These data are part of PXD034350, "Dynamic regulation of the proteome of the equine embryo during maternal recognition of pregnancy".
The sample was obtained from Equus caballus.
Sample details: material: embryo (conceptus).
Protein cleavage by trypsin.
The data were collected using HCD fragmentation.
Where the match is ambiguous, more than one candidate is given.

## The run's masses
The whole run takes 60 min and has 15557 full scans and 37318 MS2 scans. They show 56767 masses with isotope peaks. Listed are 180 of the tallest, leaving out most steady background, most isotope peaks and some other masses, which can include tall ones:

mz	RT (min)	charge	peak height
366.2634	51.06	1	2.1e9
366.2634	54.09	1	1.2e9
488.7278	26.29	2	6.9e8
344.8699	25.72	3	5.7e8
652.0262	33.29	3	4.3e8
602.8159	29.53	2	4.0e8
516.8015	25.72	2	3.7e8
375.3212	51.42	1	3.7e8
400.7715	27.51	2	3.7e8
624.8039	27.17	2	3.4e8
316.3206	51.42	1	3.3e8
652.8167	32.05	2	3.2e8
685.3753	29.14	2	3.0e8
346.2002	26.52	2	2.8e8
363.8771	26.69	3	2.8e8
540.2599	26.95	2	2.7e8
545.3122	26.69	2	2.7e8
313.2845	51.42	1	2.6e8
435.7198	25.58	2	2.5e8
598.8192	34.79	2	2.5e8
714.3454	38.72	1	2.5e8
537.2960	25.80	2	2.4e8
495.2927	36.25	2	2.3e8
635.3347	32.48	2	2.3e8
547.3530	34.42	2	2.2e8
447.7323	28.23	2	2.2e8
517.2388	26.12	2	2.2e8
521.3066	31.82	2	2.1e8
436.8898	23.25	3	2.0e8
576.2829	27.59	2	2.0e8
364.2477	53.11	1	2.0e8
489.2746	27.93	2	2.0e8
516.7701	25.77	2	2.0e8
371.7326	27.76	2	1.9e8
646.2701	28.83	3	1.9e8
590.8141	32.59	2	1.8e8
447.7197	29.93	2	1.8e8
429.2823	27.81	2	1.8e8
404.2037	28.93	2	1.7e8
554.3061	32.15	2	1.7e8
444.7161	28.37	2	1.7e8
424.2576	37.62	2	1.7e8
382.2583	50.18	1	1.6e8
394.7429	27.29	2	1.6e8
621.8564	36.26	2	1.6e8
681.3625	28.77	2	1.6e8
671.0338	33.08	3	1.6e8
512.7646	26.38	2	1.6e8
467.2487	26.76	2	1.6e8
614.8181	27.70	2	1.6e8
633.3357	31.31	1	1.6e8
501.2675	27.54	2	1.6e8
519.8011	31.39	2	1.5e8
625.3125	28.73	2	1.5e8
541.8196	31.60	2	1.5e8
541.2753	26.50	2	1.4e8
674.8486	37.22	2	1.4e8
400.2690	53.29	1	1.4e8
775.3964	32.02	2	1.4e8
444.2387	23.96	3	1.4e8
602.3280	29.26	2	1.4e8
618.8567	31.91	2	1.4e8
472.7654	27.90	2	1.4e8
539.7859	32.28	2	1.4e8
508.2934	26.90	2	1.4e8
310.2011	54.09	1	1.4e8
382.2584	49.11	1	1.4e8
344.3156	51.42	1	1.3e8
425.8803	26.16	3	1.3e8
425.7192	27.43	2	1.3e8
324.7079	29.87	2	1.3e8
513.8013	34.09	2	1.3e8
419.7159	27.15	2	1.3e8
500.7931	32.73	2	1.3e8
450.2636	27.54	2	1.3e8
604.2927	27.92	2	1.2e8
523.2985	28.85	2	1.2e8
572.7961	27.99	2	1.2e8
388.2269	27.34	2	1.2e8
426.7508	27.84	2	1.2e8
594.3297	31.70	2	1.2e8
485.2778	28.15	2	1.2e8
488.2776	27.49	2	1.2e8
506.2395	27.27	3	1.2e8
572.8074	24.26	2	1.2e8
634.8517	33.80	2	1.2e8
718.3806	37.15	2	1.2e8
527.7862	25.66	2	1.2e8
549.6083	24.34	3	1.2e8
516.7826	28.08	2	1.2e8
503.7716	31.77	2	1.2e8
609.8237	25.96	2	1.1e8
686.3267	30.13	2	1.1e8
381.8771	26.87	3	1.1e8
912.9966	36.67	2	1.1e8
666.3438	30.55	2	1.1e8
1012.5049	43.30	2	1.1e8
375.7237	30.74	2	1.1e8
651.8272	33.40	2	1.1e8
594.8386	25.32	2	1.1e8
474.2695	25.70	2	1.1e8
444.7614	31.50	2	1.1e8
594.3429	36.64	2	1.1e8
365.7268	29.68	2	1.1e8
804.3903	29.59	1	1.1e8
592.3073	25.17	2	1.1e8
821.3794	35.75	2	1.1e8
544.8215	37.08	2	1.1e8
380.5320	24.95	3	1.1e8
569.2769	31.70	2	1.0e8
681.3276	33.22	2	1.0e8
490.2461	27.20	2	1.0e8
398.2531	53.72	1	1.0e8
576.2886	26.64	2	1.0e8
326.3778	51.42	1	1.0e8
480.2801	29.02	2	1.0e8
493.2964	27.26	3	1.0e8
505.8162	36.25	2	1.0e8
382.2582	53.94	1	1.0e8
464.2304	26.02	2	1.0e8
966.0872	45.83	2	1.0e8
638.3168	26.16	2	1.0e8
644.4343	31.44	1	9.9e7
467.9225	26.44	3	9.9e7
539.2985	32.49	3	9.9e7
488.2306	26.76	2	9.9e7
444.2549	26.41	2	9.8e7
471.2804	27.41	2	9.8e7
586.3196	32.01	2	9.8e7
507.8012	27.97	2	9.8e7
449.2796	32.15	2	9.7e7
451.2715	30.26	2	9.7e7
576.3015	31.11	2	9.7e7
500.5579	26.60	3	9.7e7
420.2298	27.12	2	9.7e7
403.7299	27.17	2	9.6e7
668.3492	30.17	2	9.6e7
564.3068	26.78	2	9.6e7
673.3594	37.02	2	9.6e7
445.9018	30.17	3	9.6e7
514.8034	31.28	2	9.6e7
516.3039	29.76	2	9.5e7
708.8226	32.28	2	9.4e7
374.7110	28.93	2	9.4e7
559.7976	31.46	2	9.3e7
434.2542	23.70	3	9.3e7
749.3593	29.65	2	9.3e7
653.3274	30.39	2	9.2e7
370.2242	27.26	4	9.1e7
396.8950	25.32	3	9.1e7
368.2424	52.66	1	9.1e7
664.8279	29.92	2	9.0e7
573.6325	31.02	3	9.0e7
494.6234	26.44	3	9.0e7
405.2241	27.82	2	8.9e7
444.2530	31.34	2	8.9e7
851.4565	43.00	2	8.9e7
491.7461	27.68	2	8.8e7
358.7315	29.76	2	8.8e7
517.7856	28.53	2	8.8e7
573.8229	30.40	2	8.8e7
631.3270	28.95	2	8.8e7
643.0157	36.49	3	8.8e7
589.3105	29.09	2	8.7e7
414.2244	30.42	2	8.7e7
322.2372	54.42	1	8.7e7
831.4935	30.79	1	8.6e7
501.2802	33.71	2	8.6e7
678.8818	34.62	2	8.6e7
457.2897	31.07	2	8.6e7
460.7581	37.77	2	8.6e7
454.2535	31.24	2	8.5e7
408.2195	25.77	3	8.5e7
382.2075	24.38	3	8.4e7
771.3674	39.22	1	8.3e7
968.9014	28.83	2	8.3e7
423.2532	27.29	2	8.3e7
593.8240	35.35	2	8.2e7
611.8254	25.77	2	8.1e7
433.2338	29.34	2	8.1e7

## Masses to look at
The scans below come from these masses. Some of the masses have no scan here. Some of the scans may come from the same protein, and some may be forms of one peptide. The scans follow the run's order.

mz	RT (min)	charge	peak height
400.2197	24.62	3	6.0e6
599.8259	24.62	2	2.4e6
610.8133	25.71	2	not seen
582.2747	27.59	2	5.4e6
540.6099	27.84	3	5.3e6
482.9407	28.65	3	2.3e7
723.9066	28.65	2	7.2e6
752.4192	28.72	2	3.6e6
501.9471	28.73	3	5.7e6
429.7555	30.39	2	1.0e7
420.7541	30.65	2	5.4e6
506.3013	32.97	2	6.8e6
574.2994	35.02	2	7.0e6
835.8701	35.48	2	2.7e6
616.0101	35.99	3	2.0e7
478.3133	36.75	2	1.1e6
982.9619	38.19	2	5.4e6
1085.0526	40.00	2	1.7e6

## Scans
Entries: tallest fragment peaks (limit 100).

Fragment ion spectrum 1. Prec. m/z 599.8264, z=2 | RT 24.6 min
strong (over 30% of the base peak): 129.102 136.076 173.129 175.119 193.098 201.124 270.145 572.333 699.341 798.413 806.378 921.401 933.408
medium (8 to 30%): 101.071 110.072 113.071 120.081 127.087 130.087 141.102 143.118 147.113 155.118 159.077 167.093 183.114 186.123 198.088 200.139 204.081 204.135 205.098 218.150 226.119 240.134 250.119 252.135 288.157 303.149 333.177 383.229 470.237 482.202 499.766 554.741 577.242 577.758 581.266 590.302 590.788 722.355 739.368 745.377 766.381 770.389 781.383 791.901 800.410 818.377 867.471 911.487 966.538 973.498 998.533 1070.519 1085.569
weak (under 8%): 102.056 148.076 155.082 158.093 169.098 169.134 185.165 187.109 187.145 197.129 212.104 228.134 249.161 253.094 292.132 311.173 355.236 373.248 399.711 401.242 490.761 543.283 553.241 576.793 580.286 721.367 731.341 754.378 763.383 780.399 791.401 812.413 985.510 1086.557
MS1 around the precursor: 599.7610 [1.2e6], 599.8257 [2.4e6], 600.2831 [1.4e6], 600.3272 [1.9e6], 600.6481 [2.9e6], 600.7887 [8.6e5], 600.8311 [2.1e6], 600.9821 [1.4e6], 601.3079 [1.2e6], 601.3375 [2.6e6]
Peptide call: LSSLVTQHDAK 0.99
Peak annotations: 101.071 is imm(Q), 110.072 is imm(H), 129.102 is y_1-H2O, 130.087 is y_1-NH3, 147.113 is y_1, 173.129 is a_2, 183.114 is b_2-H2O, 200.139 is y_2-H2O, 201.124 is b_2, 218.150 is y_2, 270.145 is b_3-H2O, 288.157 is b_3, 333.177 is y_3, 373.248 is a_4, 383.229 is b_4-H2O, 399.711 is y_7^2+, 401.242 is b_4, 470.237 is y_4, 482.202 is int. TQHD, 490.761 is y_9-H2O^2+, 499.766 is y_9^2+, 543.283 is y_10^2+, 580.286 is y_5-H2O, 581.266 is y_5-NH3, 699.341 is y_6, 780.399 is y_7-H2O, 781.383 is y_7-NH3, 798.413 is y_7, 911.487 is y_8, 998.533 is y_9, 1085.569 is y_10

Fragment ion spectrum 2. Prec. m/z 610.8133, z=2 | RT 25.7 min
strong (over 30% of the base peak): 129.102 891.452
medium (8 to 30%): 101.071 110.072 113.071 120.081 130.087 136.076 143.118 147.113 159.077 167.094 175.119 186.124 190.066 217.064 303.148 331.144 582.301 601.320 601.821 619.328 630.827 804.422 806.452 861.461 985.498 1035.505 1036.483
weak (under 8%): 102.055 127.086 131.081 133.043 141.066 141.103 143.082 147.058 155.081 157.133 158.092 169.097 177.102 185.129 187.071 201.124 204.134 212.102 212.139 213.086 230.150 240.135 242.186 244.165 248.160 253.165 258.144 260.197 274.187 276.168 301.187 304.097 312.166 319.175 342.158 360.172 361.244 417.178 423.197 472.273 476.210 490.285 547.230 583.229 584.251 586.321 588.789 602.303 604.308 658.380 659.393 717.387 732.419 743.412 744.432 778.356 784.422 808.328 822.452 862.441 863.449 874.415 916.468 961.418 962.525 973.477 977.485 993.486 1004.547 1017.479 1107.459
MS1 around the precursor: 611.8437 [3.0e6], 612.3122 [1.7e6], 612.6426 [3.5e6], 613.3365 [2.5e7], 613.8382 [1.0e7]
Peptide call: unknown

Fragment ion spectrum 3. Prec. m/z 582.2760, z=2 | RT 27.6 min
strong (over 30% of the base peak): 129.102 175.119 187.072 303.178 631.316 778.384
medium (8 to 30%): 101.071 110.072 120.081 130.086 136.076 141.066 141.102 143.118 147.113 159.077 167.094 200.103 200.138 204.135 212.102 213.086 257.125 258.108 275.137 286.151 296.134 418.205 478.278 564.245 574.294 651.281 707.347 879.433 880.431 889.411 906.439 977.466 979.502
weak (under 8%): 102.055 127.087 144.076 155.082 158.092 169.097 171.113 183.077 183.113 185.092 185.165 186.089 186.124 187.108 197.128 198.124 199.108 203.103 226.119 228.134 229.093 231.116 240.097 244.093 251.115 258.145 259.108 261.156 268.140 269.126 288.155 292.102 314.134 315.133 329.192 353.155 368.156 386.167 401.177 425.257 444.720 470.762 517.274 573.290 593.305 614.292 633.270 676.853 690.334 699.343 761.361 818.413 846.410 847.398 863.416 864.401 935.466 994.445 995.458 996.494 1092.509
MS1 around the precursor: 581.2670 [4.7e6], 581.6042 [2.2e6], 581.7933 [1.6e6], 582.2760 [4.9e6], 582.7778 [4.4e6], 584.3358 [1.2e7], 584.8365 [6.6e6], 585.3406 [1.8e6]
Peptide call: ADAQFGGVDQR 0.99
Peak annotations: 101.071 is imm(Q), 120.081 is imm(F), 158.092 is y_1-NH3, 159.077 is a_2, 175.119 is y_1, 187.072 is b_2, 200.103 is int. AQ, 240.097 is b_3-H2O, 244.093 is int. DQ, 258.108 is b_3, 286.151 is y_2-NH3, 303.178 is y_2, 315.133 is int. DAQ, 368.156 is b_4-H2O, 386.167 is b_4, 401.177 is y_3-NH3, 418.205 is y_3, 444.720 is y_8-H2O^2+, 517.274 is y_4, 574.294 is y_5, 614.292 is y_6-NH3, 631.316 is y_6, 761.361 is y_7-NH3, 778.384 is y_7, 889.411 is y_8-NH3, 906.439 is y_8, 1092.509 is y_10

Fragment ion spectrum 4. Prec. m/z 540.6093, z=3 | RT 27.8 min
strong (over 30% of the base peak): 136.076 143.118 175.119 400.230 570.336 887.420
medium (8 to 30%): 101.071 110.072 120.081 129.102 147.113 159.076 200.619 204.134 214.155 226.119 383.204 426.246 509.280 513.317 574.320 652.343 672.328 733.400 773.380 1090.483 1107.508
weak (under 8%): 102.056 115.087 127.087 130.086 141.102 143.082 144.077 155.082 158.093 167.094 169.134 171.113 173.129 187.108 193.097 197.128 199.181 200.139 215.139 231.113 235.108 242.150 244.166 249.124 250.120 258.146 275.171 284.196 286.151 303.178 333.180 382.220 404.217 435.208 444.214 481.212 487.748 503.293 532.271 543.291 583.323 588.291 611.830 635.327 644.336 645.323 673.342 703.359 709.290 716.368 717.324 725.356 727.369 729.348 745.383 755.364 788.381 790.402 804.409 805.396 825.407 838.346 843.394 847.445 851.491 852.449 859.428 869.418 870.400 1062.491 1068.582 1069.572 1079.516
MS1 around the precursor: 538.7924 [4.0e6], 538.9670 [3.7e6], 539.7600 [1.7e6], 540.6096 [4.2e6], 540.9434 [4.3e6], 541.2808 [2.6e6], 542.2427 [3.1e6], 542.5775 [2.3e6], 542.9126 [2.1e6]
Peptide call: [+57.0215]-LTRDETNYGIPQR 0.55; else LTRD[+57.0215]ETNYGIPQR 0.25; else none of these 0.20
Peak annotations for the first candidate: 101.071 is imm(Q), 102.056 is imm(E), 136.076 is imm(Y), 143.118 is a_1, 158.093 is y_1-NH3, 171.113 is b_1, 175.119 is y_1, 200.619 is y_3^2+, 226.119 is int. PQ, 244.166 is a_2, 286.151 is y_2-NH3, 303.178 is y_2, 382.220 is y_3-H2O, 383.204 is y_3-NH3, 400.230 is y_3, 435.208 is b_7-H2O^2+, 444.214 is b_7^2+, 513.317 is y_4, 543.291 is b_4, 570.336 is y_5, 644.336 is a_5, 672.328 is b_5, 716.368 is y_6-NH3, 725.356 is y_12^2+, 733.400 is y_6, 745.383 is a_6, 755.364 is b_6-H2O, 773.380 is b_6, 847.445 is y_7, 859.428 is a_7, 869.418 is b_7-H2O, 870.400 is b_7-NH3, 887.420 is b_7, 1079.516 is a_9, 1090.483 is b_9-NH3, 1107.508 is b_9

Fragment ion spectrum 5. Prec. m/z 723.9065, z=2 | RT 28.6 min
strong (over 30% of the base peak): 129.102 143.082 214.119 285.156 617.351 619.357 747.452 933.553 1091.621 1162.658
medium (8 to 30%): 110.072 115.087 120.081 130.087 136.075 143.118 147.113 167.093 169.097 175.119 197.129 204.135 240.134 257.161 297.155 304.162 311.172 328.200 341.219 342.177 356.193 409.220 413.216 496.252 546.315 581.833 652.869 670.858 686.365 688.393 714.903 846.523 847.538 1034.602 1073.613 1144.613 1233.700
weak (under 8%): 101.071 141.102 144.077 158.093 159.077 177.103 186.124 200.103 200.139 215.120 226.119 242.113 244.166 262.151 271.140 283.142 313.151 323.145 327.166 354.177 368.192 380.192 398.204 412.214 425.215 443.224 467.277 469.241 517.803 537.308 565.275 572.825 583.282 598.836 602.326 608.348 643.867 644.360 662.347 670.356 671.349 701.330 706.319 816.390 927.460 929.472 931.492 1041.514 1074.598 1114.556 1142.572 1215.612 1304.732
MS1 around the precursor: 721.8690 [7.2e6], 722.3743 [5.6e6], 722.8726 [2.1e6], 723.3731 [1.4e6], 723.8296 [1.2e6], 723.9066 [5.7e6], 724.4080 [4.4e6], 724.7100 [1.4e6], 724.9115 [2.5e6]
Peptide call: AAAAAGTSVKPIFSR 0.99
Peak annotations: 115.087 is a_2, 120.081 is imm(F), 143.082 is b_2, 158.093 is y_1-NH3, 159.077 is int. GT, 175.119 is y_1, 186.124 is a_3, 200.103 is int. AAG, 214.119 is b_3, 215.120 is b_3 13C, 257.161 is a_4, 262.151 is y_2, 271.140 is int. AAAG, 285.156 is b_4, 328.200 is a_5, 356.193 is b_5, 409.220 is y_3, 413.216 is b_6, 467.277 is y_8^2+, 496.252 is b_7-H2O, 517.803 is y_9^2+, 537.308 is y_10-H2O^2+, 546.315 is y_10^2+, 572.825 is y_11-H2O^2+, 581.833 is y_11^2+, 583.282 is b_8-H2O, 602.326 is y_5-NH3, 608.348 is y_12-H2O^2+, 617.351 is y_12^2+, 619.357 is y_5, 643.867 is y_13-H2O^2+, 644.360 is y_13-NH3^2+, 652.869 is y_13^2+, 688.393 is y_14^2+, 714.903 is p-H2O^2+, 747.452 is y_6, 846.523 is y_7, 933.553 is y_8, 1034.602 is y_9, 1073.613 is y_10-H2O, 1074.598 is y_10-NH3, 1091.621 is y_10, 1162.658 is y_11, 1233.700 is y_12, 1304.732 is y_13

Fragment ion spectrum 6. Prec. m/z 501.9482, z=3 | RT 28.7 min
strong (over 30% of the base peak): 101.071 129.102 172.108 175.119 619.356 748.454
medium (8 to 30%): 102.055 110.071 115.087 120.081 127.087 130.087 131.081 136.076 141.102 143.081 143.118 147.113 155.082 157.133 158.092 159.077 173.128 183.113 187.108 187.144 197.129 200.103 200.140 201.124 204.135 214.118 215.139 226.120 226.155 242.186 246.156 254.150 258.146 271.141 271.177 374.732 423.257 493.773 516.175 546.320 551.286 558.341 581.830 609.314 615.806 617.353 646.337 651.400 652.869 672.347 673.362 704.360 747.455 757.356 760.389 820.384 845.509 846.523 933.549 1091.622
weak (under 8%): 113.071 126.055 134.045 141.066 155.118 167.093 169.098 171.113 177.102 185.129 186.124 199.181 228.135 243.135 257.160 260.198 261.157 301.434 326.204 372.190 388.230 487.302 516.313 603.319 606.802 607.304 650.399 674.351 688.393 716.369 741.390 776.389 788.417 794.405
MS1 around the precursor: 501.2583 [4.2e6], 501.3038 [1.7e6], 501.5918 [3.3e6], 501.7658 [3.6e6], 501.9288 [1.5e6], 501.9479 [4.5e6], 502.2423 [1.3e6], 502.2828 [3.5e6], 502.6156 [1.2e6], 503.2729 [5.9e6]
Relative to scan 5, the neutral mass is about 57.02 Da heavier. The peaks in common include scan 5's y_7, y_8, y_10, y_10^2+, y_11^2+, y_12^2+, y_13^2+ and y_14^2+. Shifted by that mass: that scan's b_2 to 200.103, b_3 to 271.141.
Peptide call: [+57.0215]-AAAAAGTSVKPIFSR 0.85; else none of these 0.15
Peak annotations: 101.071 is a_1, 120.081 is imm(F), 158.092 is y_1-NH3, 172.108 is a_2, 175.119 is y_1, 200.103 is b_2, 214.118 is int. AAA, 271.141 is b_3, 546.320 is y_10^2+, 581.830 is y_11^2+, 617.353 is y_12^2+, 619.356 is y_5, 652.869 is y_13^2+, 688.393 is y_14^2+, 747.455 is y_6, 846.523 is y_7, 933.549 is y_8, 1091.622 is y_10

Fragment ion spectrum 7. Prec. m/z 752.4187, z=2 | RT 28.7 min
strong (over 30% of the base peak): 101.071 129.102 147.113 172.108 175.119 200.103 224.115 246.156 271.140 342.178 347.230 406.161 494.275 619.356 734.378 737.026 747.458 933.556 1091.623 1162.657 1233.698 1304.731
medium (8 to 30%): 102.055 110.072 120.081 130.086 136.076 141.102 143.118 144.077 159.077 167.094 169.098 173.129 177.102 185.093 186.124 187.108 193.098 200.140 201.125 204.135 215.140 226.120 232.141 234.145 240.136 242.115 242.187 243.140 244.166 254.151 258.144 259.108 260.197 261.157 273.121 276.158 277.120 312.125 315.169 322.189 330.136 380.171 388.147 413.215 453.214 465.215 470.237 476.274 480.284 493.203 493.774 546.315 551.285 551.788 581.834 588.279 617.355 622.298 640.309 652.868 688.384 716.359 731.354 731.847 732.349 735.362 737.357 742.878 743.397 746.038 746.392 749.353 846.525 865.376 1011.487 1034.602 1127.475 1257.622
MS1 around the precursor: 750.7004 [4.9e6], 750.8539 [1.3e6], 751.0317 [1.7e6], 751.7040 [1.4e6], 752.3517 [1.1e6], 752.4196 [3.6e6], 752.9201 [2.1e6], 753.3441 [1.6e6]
The same neutral mass as scan 6, in a different charge state and at about the same time. Recurring here: scan 6's y_7, y_8, y_10, y_10^2+, y_11^2+, y_12^2+, y_13^2+ and y_14^2+.
Peptide call: [+57.0215]-AAAAAGTSVKPIFSR 0.90
Peak annotations: 101.071 is a_1, 120.081 is imm(F), 159.077 is int. GT, 169.098 is int. SV-H2O, 172.108 is a_2, 175.119 is y_1, 187.108 is int. SV, 200.103 is b_2, 271.140 is b_3, 342.178 is b_4, 413.215 is b_5, 470.237 is b_6, 546.315 is y_10^2+, 581.834 is y_11^2+, 617.355 is y_12^2+, 619.356 is y_5, 640.309 is b_8-H2O, 652.868 is y_13^2+, 688.384 is y_14^2+, 747.458 is y_6, 846.525 is y_7, 933.556 is y_8, 1034.602 is y_9, 1091.623 is y_10, 1162.657 is y_11, 1233.698 is y_12, 1304.731 is y_13

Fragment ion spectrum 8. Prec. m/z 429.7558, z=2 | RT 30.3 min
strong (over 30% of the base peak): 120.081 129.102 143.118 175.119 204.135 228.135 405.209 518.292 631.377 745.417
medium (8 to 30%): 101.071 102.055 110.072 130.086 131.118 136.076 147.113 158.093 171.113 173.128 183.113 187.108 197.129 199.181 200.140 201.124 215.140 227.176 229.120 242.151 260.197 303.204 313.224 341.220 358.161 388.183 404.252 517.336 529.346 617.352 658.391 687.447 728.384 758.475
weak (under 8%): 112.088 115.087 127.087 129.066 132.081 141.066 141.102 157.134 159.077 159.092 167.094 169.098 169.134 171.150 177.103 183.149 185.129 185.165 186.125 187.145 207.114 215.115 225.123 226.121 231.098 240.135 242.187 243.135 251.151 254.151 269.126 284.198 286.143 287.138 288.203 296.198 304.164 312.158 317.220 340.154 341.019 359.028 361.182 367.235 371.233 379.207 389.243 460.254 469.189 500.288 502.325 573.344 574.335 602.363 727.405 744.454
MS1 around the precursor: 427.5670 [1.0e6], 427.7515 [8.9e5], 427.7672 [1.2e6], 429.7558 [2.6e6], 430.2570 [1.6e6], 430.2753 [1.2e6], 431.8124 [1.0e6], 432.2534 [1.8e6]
Peptide call: GGILITER 0.90
Peak annotations: 102.055 is imm(E), 112.088 is imm(R-NH3), 158.093 is y_1-NH3, 175.119 is y_1, 200.140 is a_3, 228.135 is b_3, 284.198 is int. GIL, 287.138 is y_2-NH3, 304.164 is y_2, 313.224 is a_4, 341.220 is b_4, 388.183 is y_3-NH3, 405.209 is y_3, 500.288 is y_4-H2O, 518.292 is y_4, 631.377 is y_5, 744.454 is y_6

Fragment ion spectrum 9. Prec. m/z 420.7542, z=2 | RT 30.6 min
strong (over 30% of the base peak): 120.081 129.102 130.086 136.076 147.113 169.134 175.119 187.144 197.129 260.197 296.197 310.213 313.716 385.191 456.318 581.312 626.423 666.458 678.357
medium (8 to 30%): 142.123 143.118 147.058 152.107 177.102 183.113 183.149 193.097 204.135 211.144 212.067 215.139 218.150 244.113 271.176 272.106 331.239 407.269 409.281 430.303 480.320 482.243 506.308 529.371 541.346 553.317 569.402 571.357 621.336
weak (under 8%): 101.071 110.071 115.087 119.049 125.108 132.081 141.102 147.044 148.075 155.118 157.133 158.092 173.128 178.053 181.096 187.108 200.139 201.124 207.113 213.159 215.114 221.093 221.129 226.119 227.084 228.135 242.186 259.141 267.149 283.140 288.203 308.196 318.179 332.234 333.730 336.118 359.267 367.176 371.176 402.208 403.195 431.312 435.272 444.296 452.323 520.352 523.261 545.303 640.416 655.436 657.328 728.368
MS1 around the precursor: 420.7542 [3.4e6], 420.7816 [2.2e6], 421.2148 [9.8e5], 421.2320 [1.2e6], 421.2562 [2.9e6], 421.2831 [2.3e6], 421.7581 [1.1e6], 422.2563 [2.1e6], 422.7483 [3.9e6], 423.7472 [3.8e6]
Peptide call: [+43.0058]-MPIPVIK 0.85; else none of these 0.15
Peak annotations: 129.102 is y_1-H2O, 130.086 is y_1-NH3, 147.058 is a_1, 147.113 is y_1, 242.186 is y_2-H2O, 244.113 is a_2, 260.197 is y_2, 272.106 is b_2, 308.196 is int. PIP, 310.213 is int. IPV, 333.730 is y_6^2+, 359.267 is y_3, 367.176 is b_3-H2O, 385.191 is b_3, 407.269 is int. PIPV, 456.318 is y_4, 482.243 is b_4, 520.352 is int. PIPVI, 553.317 is a_5, 569.402 is y_5, 581.312 is b_5, 666.458 is y_6

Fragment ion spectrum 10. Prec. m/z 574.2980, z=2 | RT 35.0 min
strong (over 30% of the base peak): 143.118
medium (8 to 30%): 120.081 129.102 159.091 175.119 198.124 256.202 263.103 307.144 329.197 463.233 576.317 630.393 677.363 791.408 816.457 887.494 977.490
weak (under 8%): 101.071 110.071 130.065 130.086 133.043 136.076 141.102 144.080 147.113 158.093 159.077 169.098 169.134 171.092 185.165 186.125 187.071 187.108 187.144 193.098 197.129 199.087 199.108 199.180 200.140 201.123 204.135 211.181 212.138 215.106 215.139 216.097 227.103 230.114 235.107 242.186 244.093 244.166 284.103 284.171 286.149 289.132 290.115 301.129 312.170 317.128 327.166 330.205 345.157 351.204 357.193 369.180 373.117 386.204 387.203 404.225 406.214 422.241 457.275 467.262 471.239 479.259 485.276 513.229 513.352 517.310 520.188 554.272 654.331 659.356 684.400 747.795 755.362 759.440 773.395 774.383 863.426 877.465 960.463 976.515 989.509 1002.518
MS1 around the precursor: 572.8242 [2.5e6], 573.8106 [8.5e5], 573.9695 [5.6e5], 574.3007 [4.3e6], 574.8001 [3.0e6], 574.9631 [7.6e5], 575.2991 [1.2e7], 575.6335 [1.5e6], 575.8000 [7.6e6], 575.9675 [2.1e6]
Peptide call: [+57.0215]-LWNTLGVC[+57.0215]K 0.85; else none of these 0.15
Peak annotations: 129.102 is y_1-H2O, 130.086 is y_1-NH3, 133.043 is imm(C(cam)), 143.118 is a_1, 147.113 is y_1, 159.091 is imm(W), 187.144 is int. TL-CO, 197.129 is int. TL-H2O, 215.139 is int. TL, 216.097 is int. NT, 289.132 is y_2-H2O, 290.115 is y_2-NH3, 301.129 is int. WN, 307.144 is y_2, 317.128 is int. GVC[+57.0215], 329.197 is a_2, 357.193 is b_2, 386.204 is int. NTLG, 387.203 is y_7-H2O^2+, 406.214 is y_3, 463.233 is y_4, 471.239 is b_3, 554.272 is b_4-H2O, 576.317 is y_5, 659.356 is y_6-H2O, 677.363 is y_6, 773.395 is y_7-H2O, 774.383 is y_7-NH3, 791.408 is y_7, 960.463 is y_8-NH3, 977.490 is y_8

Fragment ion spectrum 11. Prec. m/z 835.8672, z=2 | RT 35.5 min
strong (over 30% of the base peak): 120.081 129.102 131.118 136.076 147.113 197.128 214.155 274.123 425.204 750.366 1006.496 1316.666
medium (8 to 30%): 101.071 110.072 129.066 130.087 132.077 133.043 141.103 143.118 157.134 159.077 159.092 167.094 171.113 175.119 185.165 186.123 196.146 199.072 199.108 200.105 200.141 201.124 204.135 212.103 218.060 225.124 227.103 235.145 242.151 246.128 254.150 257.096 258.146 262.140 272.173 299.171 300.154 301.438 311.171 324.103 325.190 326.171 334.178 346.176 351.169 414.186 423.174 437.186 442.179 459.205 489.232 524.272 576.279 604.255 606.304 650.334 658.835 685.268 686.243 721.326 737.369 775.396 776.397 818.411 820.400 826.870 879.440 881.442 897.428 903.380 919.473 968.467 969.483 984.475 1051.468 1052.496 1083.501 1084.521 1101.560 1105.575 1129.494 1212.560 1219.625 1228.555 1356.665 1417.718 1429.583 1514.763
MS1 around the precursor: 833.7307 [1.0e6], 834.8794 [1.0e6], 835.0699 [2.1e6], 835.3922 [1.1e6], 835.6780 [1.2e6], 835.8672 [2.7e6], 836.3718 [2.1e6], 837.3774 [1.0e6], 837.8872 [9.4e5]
Peptide call: QLGC[+57.0215]EDAFPEVYDK 0.90
Peak annotations: 101.071 is a_1, 120.081 is imm(F), 129.102 is y_1-H2O, 130.087 is y_1-NH3, 133.043 is imm(C(cam)), 136.076 is imm(Y), 147.113 is y_1, 214.155 is a_2, 225.124 is b_2-NH3, 242.151 is b_2, 262.140 is y_2, 299.171 is b_3, 326.171 is int. PEV, 425.204 is y_3, 442.179 is b_4-NH3, 459.205 is b_4, 489.232 is int. PEVY, 524.272 is y_4, 685.268 is b_6-H2O, 686.243 is b_6-NH3, 750.366 is y_6, 826.870 is p-H2O^2+, 879.440 is y_7-H2O, 897.428 is y_7, 903.380 is b_8-H2O, 968.467 is y_8, 1083.501 is y_9, 1212.560 is y_10, 1429.583 is y_12

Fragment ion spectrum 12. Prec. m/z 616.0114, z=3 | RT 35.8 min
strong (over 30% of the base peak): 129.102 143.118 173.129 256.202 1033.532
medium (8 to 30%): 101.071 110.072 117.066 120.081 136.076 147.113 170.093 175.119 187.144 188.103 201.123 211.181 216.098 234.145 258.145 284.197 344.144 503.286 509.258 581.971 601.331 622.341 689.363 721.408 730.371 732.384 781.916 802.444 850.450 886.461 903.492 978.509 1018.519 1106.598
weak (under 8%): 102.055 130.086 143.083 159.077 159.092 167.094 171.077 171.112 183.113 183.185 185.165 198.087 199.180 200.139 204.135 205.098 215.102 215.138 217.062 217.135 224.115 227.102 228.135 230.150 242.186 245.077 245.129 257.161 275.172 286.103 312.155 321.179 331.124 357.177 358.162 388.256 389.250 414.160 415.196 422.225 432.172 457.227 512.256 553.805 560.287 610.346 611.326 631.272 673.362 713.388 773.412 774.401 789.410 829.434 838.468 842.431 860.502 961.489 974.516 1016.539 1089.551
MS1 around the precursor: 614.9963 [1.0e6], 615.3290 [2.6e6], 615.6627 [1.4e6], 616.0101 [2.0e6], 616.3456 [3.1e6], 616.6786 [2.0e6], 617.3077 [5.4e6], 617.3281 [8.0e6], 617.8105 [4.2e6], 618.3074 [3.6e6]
Peptide call: [+57.0215]-IIVDELKQEVISTSSK 0.85; else none of these 0.15
Peak annotations: 101.071 is imm(Q), 102.055 is imm(E), 129.102 is y_1-H2O, 130.086 is y_1-NH3, 143.118 is a_1, 147.113 is y_1, 171.112 is b_1, 234.145 is y_2, 256.202 is a_2, 284.197 is b_2, 321.179 is y_3, 344.144 is int. VDE, 357.177 is int. QEV, 358.162 is int. DEL, 422.225 is y_4, 457.227 is int. IVDE, 509.258 is y_5, 553.805 is y_10^2+, 610.346 is y_11^2+, 622.341 is y_6, 721.408 is y_7, 732.384 is y_13^2+, 773.412 is y_14-NH3^2+, 781.916 is y_14^2+, 838.468 is y_15^2+, 850.450 is y_8, 961.489 is y_9-NH3, 978.509 is y_9, 1106.598 is y_10

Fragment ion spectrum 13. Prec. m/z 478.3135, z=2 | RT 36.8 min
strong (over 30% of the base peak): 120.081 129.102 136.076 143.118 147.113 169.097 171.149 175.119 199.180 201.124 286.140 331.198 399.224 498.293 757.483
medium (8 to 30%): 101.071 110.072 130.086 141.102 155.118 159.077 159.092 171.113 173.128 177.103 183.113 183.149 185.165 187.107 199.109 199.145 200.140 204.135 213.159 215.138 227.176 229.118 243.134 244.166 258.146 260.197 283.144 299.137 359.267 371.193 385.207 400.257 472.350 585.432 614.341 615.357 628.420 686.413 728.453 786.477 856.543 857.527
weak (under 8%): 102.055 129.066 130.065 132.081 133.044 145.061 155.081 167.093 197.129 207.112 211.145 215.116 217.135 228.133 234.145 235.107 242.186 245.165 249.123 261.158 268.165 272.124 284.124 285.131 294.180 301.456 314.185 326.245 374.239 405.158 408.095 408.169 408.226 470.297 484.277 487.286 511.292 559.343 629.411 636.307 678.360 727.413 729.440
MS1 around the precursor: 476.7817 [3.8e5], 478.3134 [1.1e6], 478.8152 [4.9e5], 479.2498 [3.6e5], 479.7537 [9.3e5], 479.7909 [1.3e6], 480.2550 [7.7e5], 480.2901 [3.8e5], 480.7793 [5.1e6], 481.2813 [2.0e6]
Peptide call: VVD[+57.0215]LLVIK 0.90
Peak annotations: 129.102 is y_1-H2O, 130.086 is y_1-NH3, 147.113 is y_1, 171.149 is a_2, 199.145 is b_2, 242.186 is y_2-H2O, 260.197 is y_2, 326.245 is int. LLV, 359.267 is y_3, 371.193 is b_3, 385.207 is int. VD[+57.0215]L, 399.224 is int. D[+57.0215]LL, 472.350 is y_4, 484.277 is b_4, 498.293 is int. VD[+57.0215]LL, 585.432 is y_5, 757.483 is y_6, 856.543 is y_7

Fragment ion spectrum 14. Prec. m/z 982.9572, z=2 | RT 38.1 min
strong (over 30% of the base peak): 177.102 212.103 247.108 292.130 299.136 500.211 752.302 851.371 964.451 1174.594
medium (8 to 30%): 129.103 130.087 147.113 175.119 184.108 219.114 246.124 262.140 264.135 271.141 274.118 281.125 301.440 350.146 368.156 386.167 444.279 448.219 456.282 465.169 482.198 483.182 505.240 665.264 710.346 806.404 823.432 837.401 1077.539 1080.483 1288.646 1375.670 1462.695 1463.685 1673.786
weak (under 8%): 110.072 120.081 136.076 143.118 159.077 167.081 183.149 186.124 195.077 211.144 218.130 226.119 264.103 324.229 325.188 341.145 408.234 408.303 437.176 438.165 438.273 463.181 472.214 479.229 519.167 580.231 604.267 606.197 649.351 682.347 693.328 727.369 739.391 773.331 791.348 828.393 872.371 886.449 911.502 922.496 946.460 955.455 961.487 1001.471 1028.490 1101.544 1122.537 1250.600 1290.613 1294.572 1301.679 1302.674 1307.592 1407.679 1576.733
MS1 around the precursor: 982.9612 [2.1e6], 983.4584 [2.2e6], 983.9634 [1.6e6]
Peptide call: [+57.0215]-FSPNSSNPIIVSC[+57.0215]GWDK 0.70; else none of these 0.30
Peak annotations: 120.081 is imm(F), 129.103 is y_1-H2O, 130.087 is y_1-NH3, 147.113 is y_1, 177.102 is a_1, 183.149 is int. PI-CO, 184.108 is int. PN-CO, 211.144 is int. PI, 212.103 is int. PN, 262.140 is y_2, 264.135 is a_2, 274.118 is b_2-H2O, 281.125 is int. SPN-H2O, 292.130 is b_2, 299.136 is int. SPN, 324.229 is int. PII, 325.188 is int. NPI, 386.167 is int. SPNS, 438.273 is int. NPII, 448.219 is y_3, 500.211 is int. PNSSN, 505.240 is y_4, 519.167 is int. C[+57.0215]GWD, 665.264 is y_5, 752.302 is y_6, 773.331 is b_7-H2O, 828.393 is y_15-H2O^2+, 837.401 is y_15^2+, 851.371 is y_7, 964.451 is y_8, 1001.471 is b_9, 1077.539 is y_9, 1174.594 is y_10, 1288.646 is y_11, 1375.670 is y_12, 1462.695 is y_13, 1576.733 is y_14, 1673.786 is y_15

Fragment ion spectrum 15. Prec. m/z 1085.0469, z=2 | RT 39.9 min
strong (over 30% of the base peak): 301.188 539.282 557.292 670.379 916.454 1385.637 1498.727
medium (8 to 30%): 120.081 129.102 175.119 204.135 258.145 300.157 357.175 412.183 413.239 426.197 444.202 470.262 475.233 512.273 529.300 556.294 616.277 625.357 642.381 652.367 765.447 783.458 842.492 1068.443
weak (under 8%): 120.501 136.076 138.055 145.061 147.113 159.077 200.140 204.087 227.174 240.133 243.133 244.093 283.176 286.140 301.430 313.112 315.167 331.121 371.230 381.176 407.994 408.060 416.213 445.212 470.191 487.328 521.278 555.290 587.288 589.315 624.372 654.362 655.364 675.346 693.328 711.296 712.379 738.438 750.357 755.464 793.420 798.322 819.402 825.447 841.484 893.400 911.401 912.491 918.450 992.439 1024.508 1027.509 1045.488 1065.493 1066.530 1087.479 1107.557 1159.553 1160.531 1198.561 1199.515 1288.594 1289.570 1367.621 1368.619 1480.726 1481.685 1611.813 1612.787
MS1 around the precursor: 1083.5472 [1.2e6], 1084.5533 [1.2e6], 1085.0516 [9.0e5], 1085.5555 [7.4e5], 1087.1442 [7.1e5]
Peptide call: SGLGELILPENEPGSS[+27.9949]IM[+15.9949]PGK 0.45; else SGLGELILPENEPGS[+27.9949]SIM[+15.9949]PGK 0.40; else none of these 0.15
Peak annotations for the first candidate: 129.102 is y_1-H2O, 145.061 is b_2, 147.113 is y_1, 204.135 is y_2, 240.133 is b_3-H2O, 258.145 is b_3, 283.176 is y_3-H2O, 300.157 is int. LGE, 301.188 is y_3, 315.167 is b_4, 357.175 is int. GLGE, 413.239 is int. LGEL, 426.197 is b_5-H2O, 470.191 is int. PENE, 529.300 is a_6, 539.282 is b_6-H2O, 557.292 is b_6, 642.381 is a_7, 652.367 is b_7-H2O, 670.379 is b_7, 750.357 is y_14^2+, 755.464 is a_8, 765.447 is b_8-H2O, 783.458 is b_8, 1160.531 is y_11, 1289.570 is y_12, 1368.619 is y_13-H2O, 1481.685 is y_14-H2O, 1612.787 is y_15

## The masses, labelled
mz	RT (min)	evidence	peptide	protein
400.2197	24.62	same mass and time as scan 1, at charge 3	LSSLVTQHDAK	YARS1
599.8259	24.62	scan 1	LSSLVTQHDAK	YARS1
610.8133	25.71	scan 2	unassigned	-
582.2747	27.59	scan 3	ADAQFGGVDQR	YARS1
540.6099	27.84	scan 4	[+57.0215]-LTRDETNYGIPQR (site uncertain)	RACK1
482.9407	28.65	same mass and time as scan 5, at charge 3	AAAAAGTSVKPIFSR	NDUFA6
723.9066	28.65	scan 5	AAAAAGTSVKPIFSR	NDUFA6
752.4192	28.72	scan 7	[+57.0215]-AAAAAGTSVKPIFSR	NDUFA6
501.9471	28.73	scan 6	[+57.0215]-AAAAAGTSVKPIFSR	NDUFA6
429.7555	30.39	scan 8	GGILITER	-
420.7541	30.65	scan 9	[+43.0058]-MPIPVIK	Fumarate hydratase, mitochondrial (A0A9L0TAV2)
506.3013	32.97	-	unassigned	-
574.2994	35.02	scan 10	[+57.0215]-LWNTLGVC[+57.0215]K	RACK1
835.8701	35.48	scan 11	QLGC[+57.0215]EDAFPEVYDK	DHCR24
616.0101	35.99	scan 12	[+57.0215]-IIVDELKQEVISTSSK	RACK1
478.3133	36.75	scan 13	VVD[+57.0215]LLVIK	NDUFA6
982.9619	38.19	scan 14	[+57.0215]-FSPNSSNPIIVSC[+57.0215]GWDK (uncertain)	RACK1, if the peptide is right
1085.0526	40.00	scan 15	SGLGELILPENEPGSS[+27.9949]IM[+15.9949]PGK (site uncertain)	Fumarate hydratase, mitochondrial (A0A9L0TAV2)

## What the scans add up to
- Scans 1 and 3: 2 peptides of Tyrosine--tRNA ligase (YARS1, F6S9J8). These scans cover residues 382-392 and 425-435 of its 774 residues.
- Scans 4, 10 and 12: 3 peptides of Small ribosomal subunit protein RACK1 (RACK1, F7AWX3). These scans cover residues 45-57, 131-139 and 265-280 of its 325 residues. Scan 14 may belong here too.
- Scans 5, 6, 7 and 13: 2 peptides of NADH dehydrogenase [ubiquinone] 1 alpha subcomplex subunit 6 (NDUFA6, A0A9L0T724). These scans cover residues 148-162 and 217-224 of its 267 residues.
- Scans 9 and 15: 2 peptides of Fumarate hydratase, mitochondrial (FH, A0A9L0TAV2). These scans cover residues 86-92 and 349-369 of its 508 residues.